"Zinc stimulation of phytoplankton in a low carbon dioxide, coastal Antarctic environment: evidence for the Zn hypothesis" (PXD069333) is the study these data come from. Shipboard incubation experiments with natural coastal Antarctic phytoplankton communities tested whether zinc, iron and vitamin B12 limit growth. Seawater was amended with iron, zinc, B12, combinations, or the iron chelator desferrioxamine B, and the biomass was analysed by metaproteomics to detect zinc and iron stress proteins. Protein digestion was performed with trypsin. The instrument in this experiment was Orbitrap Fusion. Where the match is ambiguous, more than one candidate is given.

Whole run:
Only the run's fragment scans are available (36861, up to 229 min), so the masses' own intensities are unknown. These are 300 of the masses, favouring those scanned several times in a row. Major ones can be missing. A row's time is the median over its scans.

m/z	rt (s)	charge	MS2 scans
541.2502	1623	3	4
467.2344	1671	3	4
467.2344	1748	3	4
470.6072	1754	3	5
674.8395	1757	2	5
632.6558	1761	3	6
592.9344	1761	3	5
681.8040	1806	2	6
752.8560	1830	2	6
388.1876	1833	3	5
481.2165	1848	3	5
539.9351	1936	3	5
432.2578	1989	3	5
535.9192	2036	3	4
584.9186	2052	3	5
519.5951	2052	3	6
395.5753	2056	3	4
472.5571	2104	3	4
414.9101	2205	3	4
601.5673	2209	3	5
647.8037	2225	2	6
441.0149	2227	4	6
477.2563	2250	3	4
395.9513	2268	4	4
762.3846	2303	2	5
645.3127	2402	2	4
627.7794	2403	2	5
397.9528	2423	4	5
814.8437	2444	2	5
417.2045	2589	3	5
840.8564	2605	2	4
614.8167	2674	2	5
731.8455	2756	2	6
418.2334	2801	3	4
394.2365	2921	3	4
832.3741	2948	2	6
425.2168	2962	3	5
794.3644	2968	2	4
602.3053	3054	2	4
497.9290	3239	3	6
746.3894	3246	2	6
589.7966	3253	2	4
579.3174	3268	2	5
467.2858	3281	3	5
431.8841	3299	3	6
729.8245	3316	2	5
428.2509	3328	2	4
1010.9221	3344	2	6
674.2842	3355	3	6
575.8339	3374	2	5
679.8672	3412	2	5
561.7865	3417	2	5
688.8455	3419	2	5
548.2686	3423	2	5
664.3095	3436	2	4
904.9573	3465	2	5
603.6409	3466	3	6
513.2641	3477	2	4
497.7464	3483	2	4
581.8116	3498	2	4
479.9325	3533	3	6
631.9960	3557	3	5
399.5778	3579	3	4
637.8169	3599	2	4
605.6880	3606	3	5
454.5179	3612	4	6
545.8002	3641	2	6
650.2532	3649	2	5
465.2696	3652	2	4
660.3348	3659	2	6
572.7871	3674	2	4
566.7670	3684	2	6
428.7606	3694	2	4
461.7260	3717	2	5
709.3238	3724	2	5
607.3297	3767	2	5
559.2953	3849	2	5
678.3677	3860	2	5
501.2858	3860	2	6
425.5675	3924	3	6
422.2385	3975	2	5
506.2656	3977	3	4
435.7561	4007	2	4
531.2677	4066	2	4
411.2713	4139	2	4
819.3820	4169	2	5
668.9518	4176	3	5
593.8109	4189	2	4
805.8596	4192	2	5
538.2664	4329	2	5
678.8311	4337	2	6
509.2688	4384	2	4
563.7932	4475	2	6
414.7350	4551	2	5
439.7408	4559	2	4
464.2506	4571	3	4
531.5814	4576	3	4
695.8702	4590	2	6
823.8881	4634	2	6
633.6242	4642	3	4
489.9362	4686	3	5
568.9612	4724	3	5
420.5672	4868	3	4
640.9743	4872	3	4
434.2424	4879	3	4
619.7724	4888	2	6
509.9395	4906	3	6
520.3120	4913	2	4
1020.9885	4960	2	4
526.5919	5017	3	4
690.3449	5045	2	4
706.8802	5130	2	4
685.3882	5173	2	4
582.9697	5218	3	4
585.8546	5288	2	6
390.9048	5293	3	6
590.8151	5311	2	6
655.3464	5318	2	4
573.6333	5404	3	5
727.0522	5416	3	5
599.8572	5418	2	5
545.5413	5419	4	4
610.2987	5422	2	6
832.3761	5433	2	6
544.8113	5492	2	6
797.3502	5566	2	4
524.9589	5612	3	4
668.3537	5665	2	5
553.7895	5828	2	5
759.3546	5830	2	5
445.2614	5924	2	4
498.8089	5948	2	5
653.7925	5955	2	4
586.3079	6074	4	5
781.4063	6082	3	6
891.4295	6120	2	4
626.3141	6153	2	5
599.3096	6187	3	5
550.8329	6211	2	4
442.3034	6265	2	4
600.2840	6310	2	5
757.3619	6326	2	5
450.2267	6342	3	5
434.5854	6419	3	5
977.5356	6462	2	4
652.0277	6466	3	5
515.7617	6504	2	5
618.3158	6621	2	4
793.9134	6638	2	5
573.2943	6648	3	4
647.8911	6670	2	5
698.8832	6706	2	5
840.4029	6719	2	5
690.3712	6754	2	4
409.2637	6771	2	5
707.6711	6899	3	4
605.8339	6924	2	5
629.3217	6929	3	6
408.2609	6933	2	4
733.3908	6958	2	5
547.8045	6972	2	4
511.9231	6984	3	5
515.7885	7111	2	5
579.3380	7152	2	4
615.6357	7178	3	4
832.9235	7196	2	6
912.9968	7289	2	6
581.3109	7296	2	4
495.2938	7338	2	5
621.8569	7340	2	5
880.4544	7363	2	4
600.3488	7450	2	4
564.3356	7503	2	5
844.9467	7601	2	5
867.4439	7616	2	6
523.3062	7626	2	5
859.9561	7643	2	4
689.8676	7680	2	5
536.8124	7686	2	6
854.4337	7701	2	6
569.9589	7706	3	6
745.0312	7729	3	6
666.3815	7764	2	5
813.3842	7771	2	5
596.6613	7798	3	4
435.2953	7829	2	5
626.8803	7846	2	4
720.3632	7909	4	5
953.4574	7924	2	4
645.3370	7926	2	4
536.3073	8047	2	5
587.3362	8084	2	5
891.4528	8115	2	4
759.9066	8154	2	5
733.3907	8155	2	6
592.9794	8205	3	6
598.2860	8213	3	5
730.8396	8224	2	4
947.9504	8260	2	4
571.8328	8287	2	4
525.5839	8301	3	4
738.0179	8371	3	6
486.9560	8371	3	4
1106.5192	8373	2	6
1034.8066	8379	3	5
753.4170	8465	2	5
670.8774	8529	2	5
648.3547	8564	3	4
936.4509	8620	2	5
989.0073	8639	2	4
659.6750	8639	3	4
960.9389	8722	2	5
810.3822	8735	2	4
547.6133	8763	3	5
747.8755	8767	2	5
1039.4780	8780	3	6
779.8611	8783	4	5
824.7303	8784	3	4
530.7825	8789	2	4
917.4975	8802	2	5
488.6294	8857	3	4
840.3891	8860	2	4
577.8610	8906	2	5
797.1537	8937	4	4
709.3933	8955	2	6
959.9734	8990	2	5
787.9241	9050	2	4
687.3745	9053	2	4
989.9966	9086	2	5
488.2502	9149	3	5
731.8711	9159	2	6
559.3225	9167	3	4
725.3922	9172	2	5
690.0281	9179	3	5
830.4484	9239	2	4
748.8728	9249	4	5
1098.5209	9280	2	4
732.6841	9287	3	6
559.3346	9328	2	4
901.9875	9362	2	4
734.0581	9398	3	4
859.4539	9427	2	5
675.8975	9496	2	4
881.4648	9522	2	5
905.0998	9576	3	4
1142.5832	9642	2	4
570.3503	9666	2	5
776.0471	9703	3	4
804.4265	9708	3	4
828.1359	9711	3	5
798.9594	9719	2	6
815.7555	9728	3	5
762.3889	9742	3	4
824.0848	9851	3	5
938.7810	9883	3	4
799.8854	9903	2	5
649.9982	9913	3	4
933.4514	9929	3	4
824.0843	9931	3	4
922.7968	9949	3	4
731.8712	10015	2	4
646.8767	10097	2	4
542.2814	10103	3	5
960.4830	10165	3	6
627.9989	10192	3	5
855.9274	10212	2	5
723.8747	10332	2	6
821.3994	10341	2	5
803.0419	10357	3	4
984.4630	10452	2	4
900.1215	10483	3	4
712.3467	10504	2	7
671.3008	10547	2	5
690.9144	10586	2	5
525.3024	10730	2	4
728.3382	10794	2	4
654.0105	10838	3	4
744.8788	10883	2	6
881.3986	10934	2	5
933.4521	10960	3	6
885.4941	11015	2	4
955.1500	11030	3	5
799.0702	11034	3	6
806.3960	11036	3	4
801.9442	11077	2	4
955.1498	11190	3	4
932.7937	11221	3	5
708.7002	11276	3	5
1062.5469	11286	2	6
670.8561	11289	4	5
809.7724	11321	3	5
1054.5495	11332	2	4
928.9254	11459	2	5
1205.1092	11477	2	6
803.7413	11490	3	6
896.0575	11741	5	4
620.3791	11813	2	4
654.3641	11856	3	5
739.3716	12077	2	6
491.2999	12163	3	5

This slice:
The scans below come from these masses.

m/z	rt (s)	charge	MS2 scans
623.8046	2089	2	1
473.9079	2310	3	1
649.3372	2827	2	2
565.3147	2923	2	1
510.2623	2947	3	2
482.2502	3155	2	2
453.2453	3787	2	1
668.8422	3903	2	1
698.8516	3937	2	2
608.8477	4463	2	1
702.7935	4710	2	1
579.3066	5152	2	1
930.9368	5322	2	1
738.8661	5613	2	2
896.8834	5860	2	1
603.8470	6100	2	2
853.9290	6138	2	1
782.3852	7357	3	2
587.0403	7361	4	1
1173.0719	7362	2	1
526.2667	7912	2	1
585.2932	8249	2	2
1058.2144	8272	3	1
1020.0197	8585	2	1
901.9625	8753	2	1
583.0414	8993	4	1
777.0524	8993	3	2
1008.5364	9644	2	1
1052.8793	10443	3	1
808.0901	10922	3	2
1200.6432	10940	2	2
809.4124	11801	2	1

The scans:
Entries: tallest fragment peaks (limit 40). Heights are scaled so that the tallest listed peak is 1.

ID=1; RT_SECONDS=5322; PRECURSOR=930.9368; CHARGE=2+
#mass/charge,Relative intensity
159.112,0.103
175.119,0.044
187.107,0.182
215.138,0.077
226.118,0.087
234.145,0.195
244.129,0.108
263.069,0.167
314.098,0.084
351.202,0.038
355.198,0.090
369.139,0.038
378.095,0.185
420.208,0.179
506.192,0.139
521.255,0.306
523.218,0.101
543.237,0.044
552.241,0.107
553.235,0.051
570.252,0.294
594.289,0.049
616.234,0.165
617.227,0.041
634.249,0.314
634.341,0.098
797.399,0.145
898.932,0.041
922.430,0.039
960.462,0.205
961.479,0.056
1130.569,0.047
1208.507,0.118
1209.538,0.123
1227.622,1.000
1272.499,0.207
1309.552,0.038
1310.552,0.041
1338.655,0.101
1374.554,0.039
Peak annotations: 234.15 y2 +SK, 420.21 y4 +GE, 521.26 y5 +T, 634.34 y6 +I, 797.40 y7 +Y, 960.46 y8 +Y, 1130.57 y10 +GI, 1227.62 y11 +P, 263.07 b2 +M(ox)D, 378.10 b3 +D, 506.19 b4 +K, 634.25 b5 +Q, 1338.66 y12-NH3, 314.10 b3-CH4SO, 570.25 b5-CH4SO, 616.23 b5-H2O, 617.23 b5-NH3, 898.93 prec-CH4SO++, 922.43 prec-NH3++, 215.14 int(IT), 226.12 int(QP), 244.13 int(DK), 594.29 int(PGIYY)
Matches: {"M(ox)DDKQPGIYYITGESK": "99%"}

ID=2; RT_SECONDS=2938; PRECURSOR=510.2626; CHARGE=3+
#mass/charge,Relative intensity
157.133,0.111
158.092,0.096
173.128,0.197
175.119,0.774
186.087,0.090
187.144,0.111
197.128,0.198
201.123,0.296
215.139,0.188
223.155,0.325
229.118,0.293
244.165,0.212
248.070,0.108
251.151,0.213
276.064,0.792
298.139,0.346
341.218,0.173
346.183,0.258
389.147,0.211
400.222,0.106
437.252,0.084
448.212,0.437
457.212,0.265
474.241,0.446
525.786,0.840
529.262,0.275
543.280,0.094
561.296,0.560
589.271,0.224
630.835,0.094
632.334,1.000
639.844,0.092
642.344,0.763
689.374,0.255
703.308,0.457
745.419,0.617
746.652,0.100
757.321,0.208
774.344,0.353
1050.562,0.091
Peak annotations: 175.12 y1 +R, 346.18 y3 +GN, 474.24 y4 +Q, 589.27 y5 +D, 703.31 y6 +N, 774.34 y7 +A, 400.22 b4, 529.26 b5 +E, 642.34 b6 +I, 158.09 y1-NH3, 457.21 y4-NH3, 757.32 y7-NH3
Matches: {"N(deam)GKVEIIANDQGNR": "95%"}

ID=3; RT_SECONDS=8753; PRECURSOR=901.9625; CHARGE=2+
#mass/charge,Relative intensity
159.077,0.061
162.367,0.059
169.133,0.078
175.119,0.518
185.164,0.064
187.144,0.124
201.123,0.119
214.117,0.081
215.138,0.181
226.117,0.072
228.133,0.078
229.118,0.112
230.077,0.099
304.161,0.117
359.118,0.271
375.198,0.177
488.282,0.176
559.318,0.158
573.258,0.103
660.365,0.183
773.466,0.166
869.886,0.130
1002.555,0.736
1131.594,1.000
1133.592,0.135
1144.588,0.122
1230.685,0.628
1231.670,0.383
Peak annotations: 175.12 y1 +R, 304.16 y2 +E, 375.20 y3 +A, 488.28 y4 +L, 559.32 y5 +A, 660.37 y6 +T, 1002.56 y9 +TQL, 1131.59 y10 +E, 215.14 b2 +LT, 187.14 a2, 201.12 int(EV-CO), 229.12 int(EV), 230.08 int(ND), 359.12 int(NDE)
Matches: {"LTNDEVETQLTALAER": "99%"}

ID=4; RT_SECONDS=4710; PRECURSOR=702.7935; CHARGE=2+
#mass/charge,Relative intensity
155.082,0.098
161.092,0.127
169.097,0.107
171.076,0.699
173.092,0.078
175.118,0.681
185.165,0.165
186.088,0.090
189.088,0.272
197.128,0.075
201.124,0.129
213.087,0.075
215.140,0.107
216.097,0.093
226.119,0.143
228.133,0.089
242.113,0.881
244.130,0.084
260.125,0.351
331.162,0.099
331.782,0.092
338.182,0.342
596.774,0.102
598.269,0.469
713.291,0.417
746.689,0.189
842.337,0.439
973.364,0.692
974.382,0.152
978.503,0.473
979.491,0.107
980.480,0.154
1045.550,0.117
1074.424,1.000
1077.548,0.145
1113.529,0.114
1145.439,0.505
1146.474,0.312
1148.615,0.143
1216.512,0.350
Peak annotations: 175.12 y1 +R, 598.27 y4 +MYE, 713.29 y5 +D, 842.34 y6 +E, 973.36 y7 +M, 1074.42 y8 +T, 1145.44 y9 +A, 1216.51 y10 +A, 189.09 b2 +ST, 260.13 b3 +A, 331.16 b4 +A, 171.08 b2-H2O, 242.11 b3-H2O, 161.09 a2, 155.08 int(TA-H2O), 173.09 int(TA), 226.12 int(TAA-H2O), 244.13 int(TAA)
Matches: {"STAATMEDMYER": "99%"}

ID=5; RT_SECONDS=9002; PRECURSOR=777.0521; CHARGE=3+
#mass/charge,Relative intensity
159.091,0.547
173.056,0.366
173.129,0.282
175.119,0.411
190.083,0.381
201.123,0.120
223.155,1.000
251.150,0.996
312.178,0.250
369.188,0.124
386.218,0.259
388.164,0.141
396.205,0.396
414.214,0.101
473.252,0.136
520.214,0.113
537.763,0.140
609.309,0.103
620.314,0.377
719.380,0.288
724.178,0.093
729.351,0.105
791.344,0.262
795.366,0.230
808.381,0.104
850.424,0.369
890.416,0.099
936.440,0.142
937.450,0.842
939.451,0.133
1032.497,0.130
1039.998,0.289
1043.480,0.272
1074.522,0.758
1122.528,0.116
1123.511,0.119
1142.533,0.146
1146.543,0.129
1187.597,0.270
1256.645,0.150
Peak annotations: 175.12 y1 +R, 386.22 y3 +PN, 473.25 y4 +S, 620.31 y5 +F, 719.38 y6 +V, 850.42 y7 +M, 937.45 y8 +S, 1074.52 y9 +H, 537.76 y9++, 1187.60 y10 +I, 1040.00 y18++, 251.15 b2 +HL, 414.21 b3 +Y, 1043.48 b9, 1142.53 b10 +V, 369.19 y3-NH3, 396.21 b3-H2O, 223.16 a2, 173.13 int(SL-CO), 201.12 int(SL)
Matches: {"HLYSLEANDVIHSMVFSPNR": "99%"}

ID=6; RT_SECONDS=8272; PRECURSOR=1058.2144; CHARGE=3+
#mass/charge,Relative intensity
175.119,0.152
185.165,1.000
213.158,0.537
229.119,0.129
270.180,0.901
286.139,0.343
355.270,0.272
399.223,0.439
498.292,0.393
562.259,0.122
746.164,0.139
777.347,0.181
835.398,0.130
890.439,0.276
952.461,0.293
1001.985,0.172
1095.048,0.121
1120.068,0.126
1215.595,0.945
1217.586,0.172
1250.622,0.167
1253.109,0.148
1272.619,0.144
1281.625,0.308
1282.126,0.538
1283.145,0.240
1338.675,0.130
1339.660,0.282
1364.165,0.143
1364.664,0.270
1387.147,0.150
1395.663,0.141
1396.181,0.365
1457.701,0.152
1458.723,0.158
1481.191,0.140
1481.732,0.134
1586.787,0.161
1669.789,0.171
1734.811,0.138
Peak annotations: 175.12 y1 +R, 562.26 y5, 777.35 y7 +TN, 890.44 y8 +I, 1215.60 y11 +PEV, 1586.79 y15, 952.46 y18++ +AVM(ox), 1001.99 y19++ +V, 1095.05 y21++ +SV, 1253.11 y24++ +TTN, 1281.63 y25++ +G, 1395.66 y27++ +DL, 213.16 b2 +VI, 270.18 b3 +G, 498.29 b5 +ID, 1272.62 y25-H2O++, 1387.15 y27-NH3++, 185.17 a2, 229.12 int(ID), 286.14 int(GID), 399.22 int(IGID), 1282.13 y25++ iso1
Matches: {"VIGIDLGTTNSVVAVM(ox)EGGKPEVITNSEGNR": "98%"}

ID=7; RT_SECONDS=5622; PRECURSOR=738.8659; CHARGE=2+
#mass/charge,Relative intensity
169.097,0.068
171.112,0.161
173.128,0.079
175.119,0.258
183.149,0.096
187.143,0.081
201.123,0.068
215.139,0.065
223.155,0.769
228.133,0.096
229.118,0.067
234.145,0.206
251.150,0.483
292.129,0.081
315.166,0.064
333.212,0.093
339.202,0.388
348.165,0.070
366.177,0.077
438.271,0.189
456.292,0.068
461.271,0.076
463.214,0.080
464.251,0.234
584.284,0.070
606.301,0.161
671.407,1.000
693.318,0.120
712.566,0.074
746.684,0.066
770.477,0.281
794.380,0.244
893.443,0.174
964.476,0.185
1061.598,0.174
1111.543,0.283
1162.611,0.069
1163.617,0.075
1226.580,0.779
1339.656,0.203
Peak annotations: 175.12 y1 +R, 606.30 y6, 693.32 y7 +S, 893.44 y9 +LS, 964.48 y10 +A, 1111.54 y11 +F, 1226.58 y12 +D, 1339.66 y13 +I, 251.15 b2 +HI, 366.18 b3 +D, 584.28 b5 +FA, 348.17 b3-H2O, 223.16 a2, 173.13 int(LS-CO), 201.12 int(LS), 229.12 int(ID)
Matches: {"HIDFALSSPYGGGR": "99%"}

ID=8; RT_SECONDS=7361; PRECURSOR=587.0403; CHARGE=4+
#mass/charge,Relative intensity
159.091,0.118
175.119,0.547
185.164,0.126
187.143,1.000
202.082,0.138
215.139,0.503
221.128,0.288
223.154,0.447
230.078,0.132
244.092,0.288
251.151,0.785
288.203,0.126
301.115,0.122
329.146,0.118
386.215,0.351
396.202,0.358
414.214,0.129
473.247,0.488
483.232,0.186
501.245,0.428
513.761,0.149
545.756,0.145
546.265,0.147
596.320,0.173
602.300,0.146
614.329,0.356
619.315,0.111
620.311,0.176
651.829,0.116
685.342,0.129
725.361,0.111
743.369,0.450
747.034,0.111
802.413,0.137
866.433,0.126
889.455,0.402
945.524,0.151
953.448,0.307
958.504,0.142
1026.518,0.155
Against scan 5, this peptide measures about 16.00 Da heavier. Shared peaks include scan 5's b2, b3, y1, y3, y4 and y5. Shifted by that mass, divided by the ion's charge: scan 5's y8 to 953.45, y9++ to 545.76.
Peak annotations: 175.12 y1 +R, 386.22 y3 +PN, 473.25 y4 +S, 620.31 y5 +F, 953.45 y8 +SM(ox)V, 545.76 y9++ +H, 602.30 y10++ +I, 651.83 y11++ +V, 251.15 b2 +HL, 414.21 b3 +Y, 501.25 b4 +S, 614.33 b5 +L, 743.37 b6 +E, 889.46 y8-CH4SO, 1026.52 y9-CH4SO, 513.76 y9-CH4SO++, 396.20 b3-H2O, 483.23 b4-H2O, 596.32 b5-H2O, 725.36 b6-H2O, 619.32 b11-H2O++, 223.15 a2, 202.08 int(ND-CO), 230.08 int(ND), 301.12 int(AND), 329.15 int(NDV)
Matches: {"HLYSLEANDVIHSM(ox)VFSPNR": "99%"}

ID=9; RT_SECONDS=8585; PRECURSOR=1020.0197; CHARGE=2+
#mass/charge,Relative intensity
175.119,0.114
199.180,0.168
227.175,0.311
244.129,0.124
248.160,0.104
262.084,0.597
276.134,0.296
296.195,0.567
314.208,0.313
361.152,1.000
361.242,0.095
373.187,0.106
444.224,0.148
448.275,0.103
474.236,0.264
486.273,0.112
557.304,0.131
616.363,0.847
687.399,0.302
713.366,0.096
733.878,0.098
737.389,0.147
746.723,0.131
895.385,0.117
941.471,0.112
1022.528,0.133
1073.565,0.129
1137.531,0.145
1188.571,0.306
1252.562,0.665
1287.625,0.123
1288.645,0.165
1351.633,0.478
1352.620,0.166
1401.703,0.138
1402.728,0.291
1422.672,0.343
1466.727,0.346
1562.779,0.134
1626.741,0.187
Peak annotations: 248.16 y2 +TK, 361.24 y3 +L, 448.28 y4 +S, 616.36 y6 +PA, 687.40 y7 +A, 1022.53 y10 +STM(ox), 1137.53 y11 +D, 1252.56 y12 +D, 1351.63 y13 +V, 1422.67 y14 +A, 1626.74 y16 +GF, 227.18 b2 +LL, 314.21 b3 +S, 1352.62 b13, 1188.57 y12-CH4SO, 296.20 b3-H2O, 199.18 a2, 244.13 int(SVG), 276.13 int(GFA)
Matches: {"LLSVGFAVDDSTM(ox)APASLTK": "99%"}

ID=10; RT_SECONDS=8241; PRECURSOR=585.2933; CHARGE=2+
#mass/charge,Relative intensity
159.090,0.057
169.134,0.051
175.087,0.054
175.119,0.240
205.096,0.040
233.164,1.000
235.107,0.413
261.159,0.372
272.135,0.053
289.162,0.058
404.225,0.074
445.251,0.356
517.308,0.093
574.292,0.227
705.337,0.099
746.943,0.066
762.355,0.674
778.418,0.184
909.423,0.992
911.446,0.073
Peak annotations: 175.12 y1 +R, 289.16 y2 +N, 445.25 y4 +GV, 574.29 y5 +E, 705.34 y6 +M, 762.36 y7 +G, 909.42 y8 +F, 261.16 b2 +FL, 272.14 y2-NH3, 233.16 a2, 205.10 int(FG)
Matches: {"FLFGMEGVNR": "99%"}

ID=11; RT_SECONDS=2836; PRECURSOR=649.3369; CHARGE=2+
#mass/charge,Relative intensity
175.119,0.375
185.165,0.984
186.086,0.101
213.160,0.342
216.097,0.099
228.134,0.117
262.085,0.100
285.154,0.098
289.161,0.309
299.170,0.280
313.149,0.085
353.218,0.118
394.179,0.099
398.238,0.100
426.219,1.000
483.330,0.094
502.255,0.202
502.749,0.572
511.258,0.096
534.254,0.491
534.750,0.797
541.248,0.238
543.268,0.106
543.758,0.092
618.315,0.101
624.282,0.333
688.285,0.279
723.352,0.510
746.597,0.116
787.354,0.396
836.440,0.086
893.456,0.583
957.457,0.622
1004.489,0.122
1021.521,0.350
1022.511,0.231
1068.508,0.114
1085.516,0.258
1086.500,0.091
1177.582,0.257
Peak annotations: 175.12 y1 +R, 289.16 y3 +GG, 426.22 y4 +H, 541.25 y5 +D, 688.29 y6 +M(ox), 787.35 y7 +V, 394.18 y7++, 957.46 y9 +GL, 1085.52 y10 +Q, 543.27 y10++, 213.16 b2 +LV, 398.24 b4 +QG, 624.28 y6-CH4SO, 723.35 y7-CH4SO, 836.44 y8-CH4SO, 893.46 y9-CH4SO, 1021.52 y10-CH4SO, 534.25 y10-H2O++, 534.75 y10-NH3++, 185.17 a2, 186.09 int(QG), 228.13 int(VQ), 285.15 int(VQG), 299.17 int(QGL)
Matches: {"LVQGLVM(ox)DHGGR": "99%"}

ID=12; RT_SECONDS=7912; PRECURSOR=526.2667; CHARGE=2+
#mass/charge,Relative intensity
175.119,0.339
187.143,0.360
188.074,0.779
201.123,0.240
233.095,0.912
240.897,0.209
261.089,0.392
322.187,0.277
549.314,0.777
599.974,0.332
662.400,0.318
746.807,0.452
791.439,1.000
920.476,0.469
Peak annotations: 175.12 y1 +R, 322.19 y2 +F, 549.31 y4 +NL, 662.40 y5 +L, 791.44 y6 +E, 920.48 y7 +E, 261.09 b2 +ME, 233.10 a2
Matches: {"MEELNLFR": "99%"}

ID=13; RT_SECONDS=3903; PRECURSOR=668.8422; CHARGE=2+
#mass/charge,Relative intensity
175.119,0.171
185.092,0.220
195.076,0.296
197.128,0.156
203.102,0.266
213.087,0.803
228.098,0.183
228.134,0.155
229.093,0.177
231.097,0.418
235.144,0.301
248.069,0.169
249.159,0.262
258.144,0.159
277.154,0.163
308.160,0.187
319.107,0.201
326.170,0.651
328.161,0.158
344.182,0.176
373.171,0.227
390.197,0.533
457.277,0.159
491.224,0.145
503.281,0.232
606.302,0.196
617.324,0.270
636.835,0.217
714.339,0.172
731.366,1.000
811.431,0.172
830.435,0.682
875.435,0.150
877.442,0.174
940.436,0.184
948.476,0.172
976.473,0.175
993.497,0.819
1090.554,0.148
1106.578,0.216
Peak annotations: 390.20 y3 +NEK, 503.28 y4 +I, 617.32 y5 +N, 731.37 y6 +N, 830.44 y7 +V, 993.50 y8 +Y, 1106.58 y9 +I, 231.10 b2 +ET, 344.18 b3 +I, 258.14 y2-H2O, 373.17 y3-NH3, 714.34 y6-NH3, 976.47 y8-NH3, 213.09 b2-H2O, 326.17 b3-H2O, 203.10 a2, 228.13 int(NI), 229.09 int(NN), 249.16 int(IY-CO), 277.15 int(IY), 328.16 int(VNN), 491.22 int(YVNN)
Matches: {"ETIYVNNINEK": "99%"}

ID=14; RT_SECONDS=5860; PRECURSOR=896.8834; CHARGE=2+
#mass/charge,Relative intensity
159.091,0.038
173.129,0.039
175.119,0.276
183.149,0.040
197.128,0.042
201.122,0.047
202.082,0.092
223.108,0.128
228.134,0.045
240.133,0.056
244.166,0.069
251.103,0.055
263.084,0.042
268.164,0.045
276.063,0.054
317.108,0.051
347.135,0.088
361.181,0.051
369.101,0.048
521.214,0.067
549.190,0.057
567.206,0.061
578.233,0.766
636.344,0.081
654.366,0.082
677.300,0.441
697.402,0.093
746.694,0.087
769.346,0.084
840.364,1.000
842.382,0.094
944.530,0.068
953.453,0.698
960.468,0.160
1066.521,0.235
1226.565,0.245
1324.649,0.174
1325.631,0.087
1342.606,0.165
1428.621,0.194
Peak annotations: 175.12 y1 +R, 361.18 y3 +GE, 521.21 y4 +C(cam), 578.23 y5 +G, 677.30 y6 +V, 840.36 y7 +Y, 953.45 y8 +I, 1066.52 y9 +I, 1226.57 y10 +C(cam), 1428.62 y12 +SD, 251.10 b2 +YS, 567.21 b5 +NSD, 347.14 b3-H2O, 549.19 b5-H2O, 223.11 a2, 202.08 int(SN), 276.06 int(DC(cam)), 317.11 int(NSD)
Matches: {"YSNSDC(cam)IIYVGC(cam)GER": "99%"}

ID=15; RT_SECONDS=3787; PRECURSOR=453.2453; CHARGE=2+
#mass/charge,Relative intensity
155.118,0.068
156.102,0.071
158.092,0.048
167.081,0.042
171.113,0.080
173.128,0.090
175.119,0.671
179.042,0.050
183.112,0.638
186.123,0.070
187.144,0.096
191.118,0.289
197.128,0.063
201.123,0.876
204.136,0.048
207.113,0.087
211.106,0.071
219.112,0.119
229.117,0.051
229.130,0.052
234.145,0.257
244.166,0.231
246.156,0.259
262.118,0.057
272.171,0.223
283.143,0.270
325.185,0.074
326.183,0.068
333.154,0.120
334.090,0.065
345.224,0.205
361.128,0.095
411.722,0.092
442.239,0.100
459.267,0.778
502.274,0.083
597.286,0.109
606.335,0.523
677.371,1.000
Peak annotations: 175.12 y1 +R, 246.16 y2 +A, 345.22 y3 +V, 459.27 y4 +N, 606.34 y5 +F, 677.37 y6 +A, 229.12 b2 +EV, 158.09 y1-NH3, 229.13 y2-NH3, 442.24 y4-NH3, 211.11 b2-H2O, 201.12 a2, 171.11 int(VA), 191.12 int(AF-CO), 219.11 int(AF), 262.12 int(FN), 333.15 int(AFN)
Matches: {"EVAFNVAR": "98%"}

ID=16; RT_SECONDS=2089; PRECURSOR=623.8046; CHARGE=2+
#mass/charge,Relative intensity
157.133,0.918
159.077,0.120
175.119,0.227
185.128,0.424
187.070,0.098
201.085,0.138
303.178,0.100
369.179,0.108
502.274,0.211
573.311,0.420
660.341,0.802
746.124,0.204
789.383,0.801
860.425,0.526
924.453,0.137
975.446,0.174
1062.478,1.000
Peak annotations: 175.12 y1 +R, 303.18 y2 +Q, 502.27 y4 +AQ, 573.31 y5 +A, 660.34 y6 +S, 789.38 y7 +E, 860.43 y8 +A, 975.45 y9 +D, 1062.48 y10 +S, 185.13 b2 +AL, 369.18 b4-H2O, 157.13 a2, 159.08 int(SA), 187.07 int(DA), 201.09 int(AE)
Matches: {"ALSDAESAAQQR": "99%"}

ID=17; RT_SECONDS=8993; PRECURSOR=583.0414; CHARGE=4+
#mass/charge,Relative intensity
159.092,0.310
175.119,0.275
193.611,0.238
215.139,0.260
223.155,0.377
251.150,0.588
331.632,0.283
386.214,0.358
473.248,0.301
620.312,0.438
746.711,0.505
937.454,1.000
Same neutral mass as scan 5, at another charge and at about the same time. Recurring here: scan 5's b2, y1, y3, y4, y5 and y8.
Peak annotations: 175.12 y1 +R, 386.21 y3 +PN, 193.61 y3++, 473.25 y4 +S, 620.31 y5 +F, 937.45 y8 +SMV, 251.15 b2 +HL, 223.16 a2
Matches: {"HLYSLEANDVIHSMVFSPNR": "90%"}

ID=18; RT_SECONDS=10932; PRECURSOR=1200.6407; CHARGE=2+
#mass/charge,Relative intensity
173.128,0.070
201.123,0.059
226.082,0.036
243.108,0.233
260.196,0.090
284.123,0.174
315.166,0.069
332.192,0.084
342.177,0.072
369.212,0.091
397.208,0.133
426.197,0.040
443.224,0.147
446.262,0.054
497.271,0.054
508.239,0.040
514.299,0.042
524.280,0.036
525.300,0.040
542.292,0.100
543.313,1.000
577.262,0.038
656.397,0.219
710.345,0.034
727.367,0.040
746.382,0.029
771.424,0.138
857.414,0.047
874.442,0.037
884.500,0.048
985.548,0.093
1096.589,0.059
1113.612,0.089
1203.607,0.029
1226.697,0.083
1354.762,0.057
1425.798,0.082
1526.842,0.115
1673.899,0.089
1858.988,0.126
Peak annotations: 260.20 y2 +IK, 446.26 y4 +GE, 543.31 y5 +P, 656.40 y6 +I, 771.42 y7 +D, 884.50 y8 +L, 985.55 y9 +T, 1113.61 y10 +Q, 1226.70 y11 +I, 1354.76 y12 +Q, 1425.80 y13 +A, 1526.84 y14 +T, 1673.90 y15 +F, 1858.99 y17 +GQ, 201.12 b2 +SL, 315.17 b3 +N, 443.22 b4 +Q, 542.29 b5 +V, 727.37 b7 +GQ, 874.44 b8 +F, 525.30 y5-H2O, 1096.59 y10-NH3, 426.20 b4-NH3, 524.28 b5-H2O, 710.35 b7-NH3, 857.41 b8-NH3, 173.13 a2, 514.30 a5, 243.11 int(NQ), 284.12 int(PGE), 342.18 int(NQV), 397.21 int(IPGE)
Matches: {"SLNQVGQFTAQIQTLDIPGEIK": "99%"}

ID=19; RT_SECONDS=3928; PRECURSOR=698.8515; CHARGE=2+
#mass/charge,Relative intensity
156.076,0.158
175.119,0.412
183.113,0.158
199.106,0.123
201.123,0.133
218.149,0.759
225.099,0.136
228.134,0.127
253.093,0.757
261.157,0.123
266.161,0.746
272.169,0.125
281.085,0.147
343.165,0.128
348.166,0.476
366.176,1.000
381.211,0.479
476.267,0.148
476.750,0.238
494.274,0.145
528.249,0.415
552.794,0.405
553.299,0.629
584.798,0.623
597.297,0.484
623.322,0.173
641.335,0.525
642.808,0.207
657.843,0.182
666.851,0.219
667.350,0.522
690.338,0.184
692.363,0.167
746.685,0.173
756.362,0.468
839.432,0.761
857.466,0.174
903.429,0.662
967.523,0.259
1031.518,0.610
Peak annotations: no ion series assigned
Matches: none found

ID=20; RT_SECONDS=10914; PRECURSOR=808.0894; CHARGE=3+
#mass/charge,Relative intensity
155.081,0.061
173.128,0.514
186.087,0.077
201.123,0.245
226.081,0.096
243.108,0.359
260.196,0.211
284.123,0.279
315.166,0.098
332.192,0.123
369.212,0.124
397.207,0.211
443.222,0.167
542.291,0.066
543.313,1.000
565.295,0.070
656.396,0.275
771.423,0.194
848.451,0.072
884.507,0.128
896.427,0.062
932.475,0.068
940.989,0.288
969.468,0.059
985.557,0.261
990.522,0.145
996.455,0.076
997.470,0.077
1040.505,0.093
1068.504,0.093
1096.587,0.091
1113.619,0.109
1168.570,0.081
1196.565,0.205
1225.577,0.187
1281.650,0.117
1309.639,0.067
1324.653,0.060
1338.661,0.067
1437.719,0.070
Peak annotations: no ion series assigned
Matches: unknown

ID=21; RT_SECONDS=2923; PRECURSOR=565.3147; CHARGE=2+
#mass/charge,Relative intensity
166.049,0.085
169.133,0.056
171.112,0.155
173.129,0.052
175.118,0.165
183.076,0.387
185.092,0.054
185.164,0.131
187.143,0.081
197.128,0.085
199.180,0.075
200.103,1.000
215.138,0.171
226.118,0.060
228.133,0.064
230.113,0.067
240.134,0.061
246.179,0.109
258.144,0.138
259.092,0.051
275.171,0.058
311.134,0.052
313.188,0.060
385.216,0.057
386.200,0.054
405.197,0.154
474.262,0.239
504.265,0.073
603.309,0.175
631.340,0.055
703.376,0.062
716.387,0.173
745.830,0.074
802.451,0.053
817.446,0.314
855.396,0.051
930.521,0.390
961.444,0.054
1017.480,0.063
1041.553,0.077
Peak annotations: 275.17 y2 +QK, 474.26 y4 +AQ, 603.31 y5 +E, 716.39 y6 +L, 817.45 y7 +T, 930.52 y8 +L, 200.10 b2 +AQ, 313.19 b3 +L, 258.14 y2-NH3, 385.22 y3-H2O, 386.20 y3-NH3, 1041.55 y9-NH3, 183.08 b2-NH3, 187.14 int(LT-CO), 197.13 int(LT-H2O), 215.14 int(LT)
Matches: {"AQLTLEAQQK": "99%"}

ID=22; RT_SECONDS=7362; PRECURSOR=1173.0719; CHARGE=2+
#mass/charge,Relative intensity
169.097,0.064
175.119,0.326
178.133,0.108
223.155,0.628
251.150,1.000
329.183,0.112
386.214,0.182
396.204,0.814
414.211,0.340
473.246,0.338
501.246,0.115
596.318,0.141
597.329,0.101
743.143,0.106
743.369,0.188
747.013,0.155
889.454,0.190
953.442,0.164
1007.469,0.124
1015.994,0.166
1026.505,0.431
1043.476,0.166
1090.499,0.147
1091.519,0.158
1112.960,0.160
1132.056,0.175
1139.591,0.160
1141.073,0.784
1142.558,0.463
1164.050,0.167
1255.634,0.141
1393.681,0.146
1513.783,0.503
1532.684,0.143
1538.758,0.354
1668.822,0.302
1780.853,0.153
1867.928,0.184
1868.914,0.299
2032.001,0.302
The same neutral mass as scan 8, in a different charge state and at about the same time. Shared peaks include that scan's b2, b3, b4, b6, y1, y3, y4 and y8.
Peak annotations: 175.12 y1 +R, 386.21 y3 +PN, 473.25 y4 +S, 953.44 y8, 1090.50 y9 +H, 251.15 b2 +HL, 414.21 b3 +Y, 501.25 b4 +S, 743.37 b6 +LE, 1043.48 b9 +AND, 1142.56 b10 +V, 1255.63 b11 +I, 889.45 y8-CH4SO, 1026.51 y9-CH4SO, 1139.59 y10-CH4SO, 1538.76 y14-CH4SO, 1867.93 y17-CH4SO, 396.20 b3-H2O, 596.32 b5-H2O, 223.16 a2, 1141.07 prec-CH4SO++, 1164.05 prec-H2O++
Matches: {"HLYSLEANDVIHSM(ox)VFSPNR": "99%"}

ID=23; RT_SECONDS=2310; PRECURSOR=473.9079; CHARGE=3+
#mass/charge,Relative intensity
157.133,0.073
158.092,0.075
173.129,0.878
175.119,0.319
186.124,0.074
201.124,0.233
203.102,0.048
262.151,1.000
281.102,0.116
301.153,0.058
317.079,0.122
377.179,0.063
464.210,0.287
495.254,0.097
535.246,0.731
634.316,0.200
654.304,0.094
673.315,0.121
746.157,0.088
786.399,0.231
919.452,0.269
Peak annotations: 175.12 y1 +R, 262.15 y2 +S, 377.18 y3 +D, 464.21 y4 +S, 535.25 y5 +A, 634.32 y6 +V, 919.45 y9 +GDI, 201.12 b2 +SI, 673.32 b7, 786.40 b8 +I, 158.09 y1-NH3, 173.13 a2, 186.12 int(GK), 301.15 int(DGK)
Matches: {"SIDGKGDIVASDSR": "99%"}

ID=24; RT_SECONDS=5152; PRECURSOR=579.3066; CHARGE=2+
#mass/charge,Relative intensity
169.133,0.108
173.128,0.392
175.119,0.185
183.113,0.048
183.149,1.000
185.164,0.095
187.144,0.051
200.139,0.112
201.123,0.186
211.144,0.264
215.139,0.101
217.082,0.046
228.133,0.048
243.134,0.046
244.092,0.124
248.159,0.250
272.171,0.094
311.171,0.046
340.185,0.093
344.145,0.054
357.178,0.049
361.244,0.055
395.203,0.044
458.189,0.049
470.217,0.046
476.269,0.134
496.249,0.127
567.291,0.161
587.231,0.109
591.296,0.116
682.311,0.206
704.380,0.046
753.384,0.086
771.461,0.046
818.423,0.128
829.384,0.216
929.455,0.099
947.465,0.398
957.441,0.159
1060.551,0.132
Peak annotations: 248.16 y2 +TK, 361.24 y3 +I, 476.27 y4 +D, 591.30 y5 +D, 704.38 y6 +I, 818.42 y7 +N, 947.47 y8 +E, 1060.55 y9 +I, 211.14 b2 +PI, 340.19 b3 +E, 929.46 y8-H2O, 183.15 a2, 187.14 int(IT-CO), 200.14 int(NI-CO), 215.14 int(IT), 228.13 int(NI), 243.13 int(IE), 244.09 int(EN), 344.15 int(IDD), 357.18 int(IEN), 458.19 int(NIDD)
Matches: {"PIENIDDITK": "99%"}

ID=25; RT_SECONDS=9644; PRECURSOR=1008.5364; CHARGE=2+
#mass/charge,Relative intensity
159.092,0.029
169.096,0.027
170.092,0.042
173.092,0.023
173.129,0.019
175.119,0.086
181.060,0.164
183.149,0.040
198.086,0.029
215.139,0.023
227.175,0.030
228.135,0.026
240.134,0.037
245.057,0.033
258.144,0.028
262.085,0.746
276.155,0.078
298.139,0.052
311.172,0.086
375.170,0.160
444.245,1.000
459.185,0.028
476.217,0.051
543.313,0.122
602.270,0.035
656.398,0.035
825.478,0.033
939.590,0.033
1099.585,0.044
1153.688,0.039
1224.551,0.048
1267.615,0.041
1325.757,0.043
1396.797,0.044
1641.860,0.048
Peak annotations: 276.16 y2 +EK, 444.25 y4 +PA, 543.31 y5 +V, 656.40 y6 +L, 939.59 y9 +GLL, 1153.69 y11 +DV, 1325.76 y13 +TA, 1396.80 y14 +A, 262.09 b2 +NM(ox), 375.17 b3 +I, 476.22 b4 +T, 258.14 y2-H2O, 198.09 b2-CH4SO, 245.06 b2-NH3, 311.17 b3-CH4SO, 169.10 int(PA), 173.09 int(AT), 215.14 int(IT), 227.18 int(LL), 298.14 int(PAE)
Matches: {"NM(ox)ITGSATADVGLLLVPAEK": "99%"}

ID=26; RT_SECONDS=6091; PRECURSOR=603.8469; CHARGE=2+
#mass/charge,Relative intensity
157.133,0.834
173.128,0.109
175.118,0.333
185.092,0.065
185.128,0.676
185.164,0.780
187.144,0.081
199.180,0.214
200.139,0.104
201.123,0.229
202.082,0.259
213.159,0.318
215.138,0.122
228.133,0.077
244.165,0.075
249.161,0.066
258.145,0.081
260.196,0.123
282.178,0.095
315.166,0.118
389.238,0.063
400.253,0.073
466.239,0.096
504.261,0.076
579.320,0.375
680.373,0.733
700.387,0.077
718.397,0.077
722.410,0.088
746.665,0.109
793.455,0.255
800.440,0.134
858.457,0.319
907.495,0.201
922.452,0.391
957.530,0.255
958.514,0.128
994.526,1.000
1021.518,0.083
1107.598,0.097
Peak annotations: 175.12 y1 +R, 466.24 y3 +QY, 579.32 y4 +L, 680.37 y5 +T, 793.46 y6 +I, 907.50 y7 +N, 994.53 y8 +S, 213.16 b2 +VL, 282.18 b3-H2O, 185.16 a2, 173.13 int(LS-CO), 187.14 int(IT-CO), 200.14 int(NI-CO), 201.12 int(LS), 202.08 int(SN), 215.14 int(IT), 228.13 int(NI), 315.17 int(LSN)
Matches: {"VLSNITLQYR": "99%"}

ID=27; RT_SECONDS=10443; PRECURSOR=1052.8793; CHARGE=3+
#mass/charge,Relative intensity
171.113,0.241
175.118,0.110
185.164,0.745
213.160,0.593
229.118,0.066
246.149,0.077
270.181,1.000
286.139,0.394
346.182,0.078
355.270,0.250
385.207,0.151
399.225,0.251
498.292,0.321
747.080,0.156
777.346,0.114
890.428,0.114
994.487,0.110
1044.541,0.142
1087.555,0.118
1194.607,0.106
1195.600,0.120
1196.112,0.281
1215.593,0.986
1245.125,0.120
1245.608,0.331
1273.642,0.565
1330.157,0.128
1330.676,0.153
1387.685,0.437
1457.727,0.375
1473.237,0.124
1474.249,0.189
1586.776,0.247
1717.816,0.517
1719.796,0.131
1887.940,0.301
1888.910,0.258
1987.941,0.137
Compared with scan 6, this peptide measures about 16.01 Da lighter. Shared peaks include scan 6's b2, b3, b5, y1, y7, y8, y11 and y15. Moved by the same mass, divided by the ion's charge: that scan's y24++ to 1245.13, y25++ to 1273.64, y27++ to 1387.69.
Peak annotations: 175.12 y1 +R, 346.18 y3 +GN, 777.35 y7, 890.43 y8 +I, 1215.59 y11 +PEV, 1457.73 y14 +GGK, 1586.78 y15 +E, 1717.82 y16 +M, 1887.94 y18 +AV, 1194.61 y23++, 1245.13 y24++ +T, 1273.64 y25++ +G, 1330.16 y26++ +L, 1387.69 y27++ +D, 213.16 b2 +VI, 270.18 b3 +G, 498.29 b5 +ID, 185.16 a2, 171.11 int(IG), 229.12 int(ID), 286.14 int(GID), 399.23 int(IGID)
Matches: {"VIGIDLGTTNSVVAVMEGGKPEVITNSEGNR": "99%"}

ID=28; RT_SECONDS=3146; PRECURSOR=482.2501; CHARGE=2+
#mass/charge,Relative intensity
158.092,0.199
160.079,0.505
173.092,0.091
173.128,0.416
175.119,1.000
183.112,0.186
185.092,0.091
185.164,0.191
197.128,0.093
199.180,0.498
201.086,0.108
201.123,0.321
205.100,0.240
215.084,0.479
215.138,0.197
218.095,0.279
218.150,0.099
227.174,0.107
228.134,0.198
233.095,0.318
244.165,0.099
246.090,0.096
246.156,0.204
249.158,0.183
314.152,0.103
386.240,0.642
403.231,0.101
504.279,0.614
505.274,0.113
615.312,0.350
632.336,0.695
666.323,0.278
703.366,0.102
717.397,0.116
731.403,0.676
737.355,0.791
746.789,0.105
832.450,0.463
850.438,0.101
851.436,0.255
Peak annotations: 175.12 y1 +R, 403.23 y3 +LD, 504.28 y4 +T, 632.34 y5 +Q, 731.40 y6 +V, 832.45 y7 +T, 233.10 b2 +MT, 158.09 y1-NH3, 615.31 y5-NH3, 215.08 b2-H2O, 314.15 b3-H2O, 205.10 a2, 173.13 int(TV-CO), 183.11 int(TV-H2O), 197.13 int(TL-H2O), 201.12 int(TV), 215.14 int(TL), 228.13 int(VQ)
Matches: {"MTVQTLDR": "95%"}

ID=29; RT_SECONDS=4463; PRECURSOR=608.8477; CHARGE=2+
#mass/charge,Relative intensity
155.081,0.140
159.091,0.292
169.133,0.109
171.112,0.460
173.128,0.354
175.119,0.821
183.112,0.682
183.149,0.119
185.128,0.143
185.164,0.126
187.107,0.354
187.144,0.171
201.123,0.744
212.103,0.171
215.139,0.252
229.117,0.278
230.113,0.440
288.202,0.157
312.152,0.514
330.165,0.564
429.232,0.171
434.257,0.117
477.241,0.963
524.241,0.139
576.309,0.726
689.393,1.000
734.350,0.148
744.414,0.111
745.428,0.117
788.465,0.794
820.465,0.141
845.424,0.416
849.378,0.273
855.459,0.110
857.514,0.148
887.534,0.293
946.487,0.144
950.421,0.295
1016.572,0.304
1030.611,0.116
Peak annotations: no ion series assigned
Matches: no peptide assigned

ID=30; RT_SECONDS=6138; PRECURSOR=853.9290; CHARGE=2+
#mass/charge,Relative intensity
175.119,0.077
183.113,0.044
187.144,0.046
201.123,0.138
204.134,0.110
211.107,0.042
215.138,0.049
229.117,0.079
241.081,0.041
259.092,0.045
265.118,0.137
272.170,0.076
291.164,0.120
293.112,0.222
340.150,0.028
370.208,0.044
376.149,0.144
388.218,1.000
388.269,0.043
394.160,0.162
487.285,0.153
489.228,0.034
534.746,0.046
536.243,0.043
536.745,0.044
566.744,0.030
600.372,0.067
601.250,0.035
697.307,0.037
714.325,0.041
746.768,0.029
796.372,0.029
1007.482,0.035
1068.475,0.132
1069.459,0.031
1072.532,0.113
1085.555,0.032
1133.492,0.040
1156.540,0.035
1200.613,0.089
Peak annotations: 204.13 y2 +GK, 291.16 y3 +S, 388.22 y4 +P, 487.29 y5 +V, 600.37 y6 +I, 1200.61 y11, 293.11 b2 +YE, 394.16 b3 +T, 370.21 y4-H2O, 376.15 b3-H2O, 489.23 b4-H2O, 265.12 a2, 187.14 int(TL-CO), 201.12 int(EV-CO), 211.11 int(EV-H2O), 215.14 int(TL), 229.12 int(EV)
Matches: {"YETLQEDEVIVPSGK": "99%"}

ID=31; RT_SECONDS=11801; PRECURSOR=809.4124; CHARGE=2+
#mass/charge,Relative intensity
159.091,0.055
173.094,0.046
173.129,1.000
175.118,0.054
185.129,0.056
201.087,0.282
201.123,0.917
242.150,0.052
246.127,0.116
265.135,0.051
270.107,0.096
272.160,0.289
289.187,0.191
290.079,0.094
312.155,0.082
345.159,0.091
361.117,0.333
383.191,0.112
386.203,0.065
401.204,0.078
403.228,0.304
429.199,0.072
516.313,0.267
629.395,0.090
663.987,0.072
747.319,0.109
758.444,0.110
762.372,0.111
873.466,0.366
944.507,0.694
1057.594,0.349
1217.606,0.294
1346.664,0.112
Peak annotations: 289.19 y3 +AAK, 403.23 y4 +N, 516.31 y5 +I, 629.40 y6 +L, 758.44 y7 +E, 873.47 y8 +D, 944.51 y9 +A, 1057.59 y10 +L, 1217.61 y11 +C(cam), 1346.66 y12 +E, 201.12 b2 +TV, 272.16 b3 +A, 401.20 b4 +E, 386.20 y4-NH3, 383.19 b4-H2O, 173.13 a2, 173.09 int(AE-CO), 185.13 int(LA), 201.09 int(AE), 290.08 int(EC(cam)), 345.16 int(C(cam)LA), 361.12 int(AEC(cam)), 429.20 int(LADE)
Matches: {"TVAEC(cam)LADELINAAK": "99%"}

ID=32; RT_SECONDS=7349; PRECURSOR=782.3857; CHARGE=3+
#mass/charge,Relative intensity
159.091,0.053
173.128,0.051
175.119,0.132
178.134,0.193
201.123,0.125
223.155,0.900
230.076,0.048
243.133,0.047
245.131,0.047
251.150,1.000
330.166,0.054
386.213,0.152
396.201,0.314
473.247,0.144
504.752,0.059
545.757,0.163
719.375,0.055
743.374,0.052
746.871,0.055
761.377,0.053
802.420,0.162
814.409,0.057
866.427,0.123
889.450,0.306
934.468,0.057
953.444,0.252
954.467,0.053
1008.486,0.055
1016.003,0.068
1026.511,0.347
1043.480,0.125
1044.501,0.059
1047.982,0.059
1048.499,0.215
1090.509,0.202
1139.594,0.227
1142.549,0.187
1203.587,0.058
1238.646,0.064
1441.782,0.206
Same neutral mass as scan 8, in a different charge state and at about the same time. The peaks in common include scan 8's b2, b6, y1, y3, y4, y8 and y9++.
Peak annotations: 175.12 y1 +R, 386.21 y3 +PN, 473.25 y4 +S, 719.38 y6 +VF, 866.43 y7 +M(ox), 953.44 y8 +S, 1090.51 y9 +H, 545.76 y9++, 1203.59 y10 +I, 1047.98 y18++, 251.15 b2 +HL, 743.37 b6, 814.41 b7 +A, 1043.48 b9 +ND, 1142.55 b10 +V, 802.42 y7-CH4SO, 889.45 y8-CH4SO, 1026.51 y9-CH4SO, 1139.59 y10-CH4SO, 1016.00 y18-CH4SO++, 396.20 b3-H2O, 223.16 a2, 173.13 int(SL-CO), 201.12 int(SL), 230.08 int(ND), 243.13 int(LE), 330.17 int(SLE)
Matches: {"HLYSLEANDVIHSM(ox)VFSPNR": "99%"}

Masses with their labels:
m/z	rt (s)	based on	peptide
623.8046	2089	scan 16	ALSDAESAAQQR
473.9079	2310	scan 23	SIDGKGDIVASDSR
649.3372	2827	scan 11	LVQGLVM(ox)DHGGR
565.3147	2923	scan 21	AQLTLEAQQK
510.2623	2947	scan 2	N(deam)GKVEIIANDQGNR
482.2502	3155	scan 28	MTVQTLDR
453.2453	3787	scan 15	EVAFNVAR
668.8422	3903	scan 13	ETIYVNNINEK
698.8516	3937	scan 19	unlabelled
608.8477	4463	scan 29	unlabelled
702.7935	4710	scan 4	STAATMEDMYER
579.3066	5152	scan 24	PIENIDDITK
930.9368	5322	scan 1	M(ox)DDKQPGIYYITGESK
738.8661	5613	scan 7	HIDFALSSPYGGGR
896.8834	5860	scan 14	YSNSDC(cam)IIYVGC(cam)GER
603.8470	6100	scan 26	VLSNITLQYR
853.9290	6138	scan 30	YETLQEDEVIVPSGK
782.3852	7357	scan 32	HLYSLEANDVIHSM(ox)VFSPNR
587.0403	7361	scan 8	HLYSLEANDVIHSM(ox)VFSPNR
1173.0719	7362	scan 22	HLYSLEANDVIHSM(ox)VFSPNR
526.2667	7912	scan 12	MEELNLFR
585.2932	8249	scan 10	FLFGMEGVNR
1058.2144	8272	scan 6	VIGIDLGTTNSVVAVM(ox)EGGKPEVITNSEGNR
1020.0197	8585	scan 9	LLSVGFAVDDSTM(ox)APASLTK
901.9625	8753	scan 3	LTNDEVETQLTALAER
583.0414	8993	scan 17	HLYSLEANDVIHSMVFSPNR
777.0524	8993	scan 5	HLYSLEANDVIHSMVFSPNR
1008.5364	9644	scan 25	NM(ox)ITGSATADVGLLLVPAEK
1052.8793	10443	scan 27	VIGIDLGTTNSVVAVMEGGKPEVITNSEGNR
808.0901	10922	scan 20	unlabelled
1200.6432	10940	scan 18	SLNQVGQFTAQIQTLDIPGEIK
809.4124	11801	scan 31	TVAEC(cam)LADELINAAK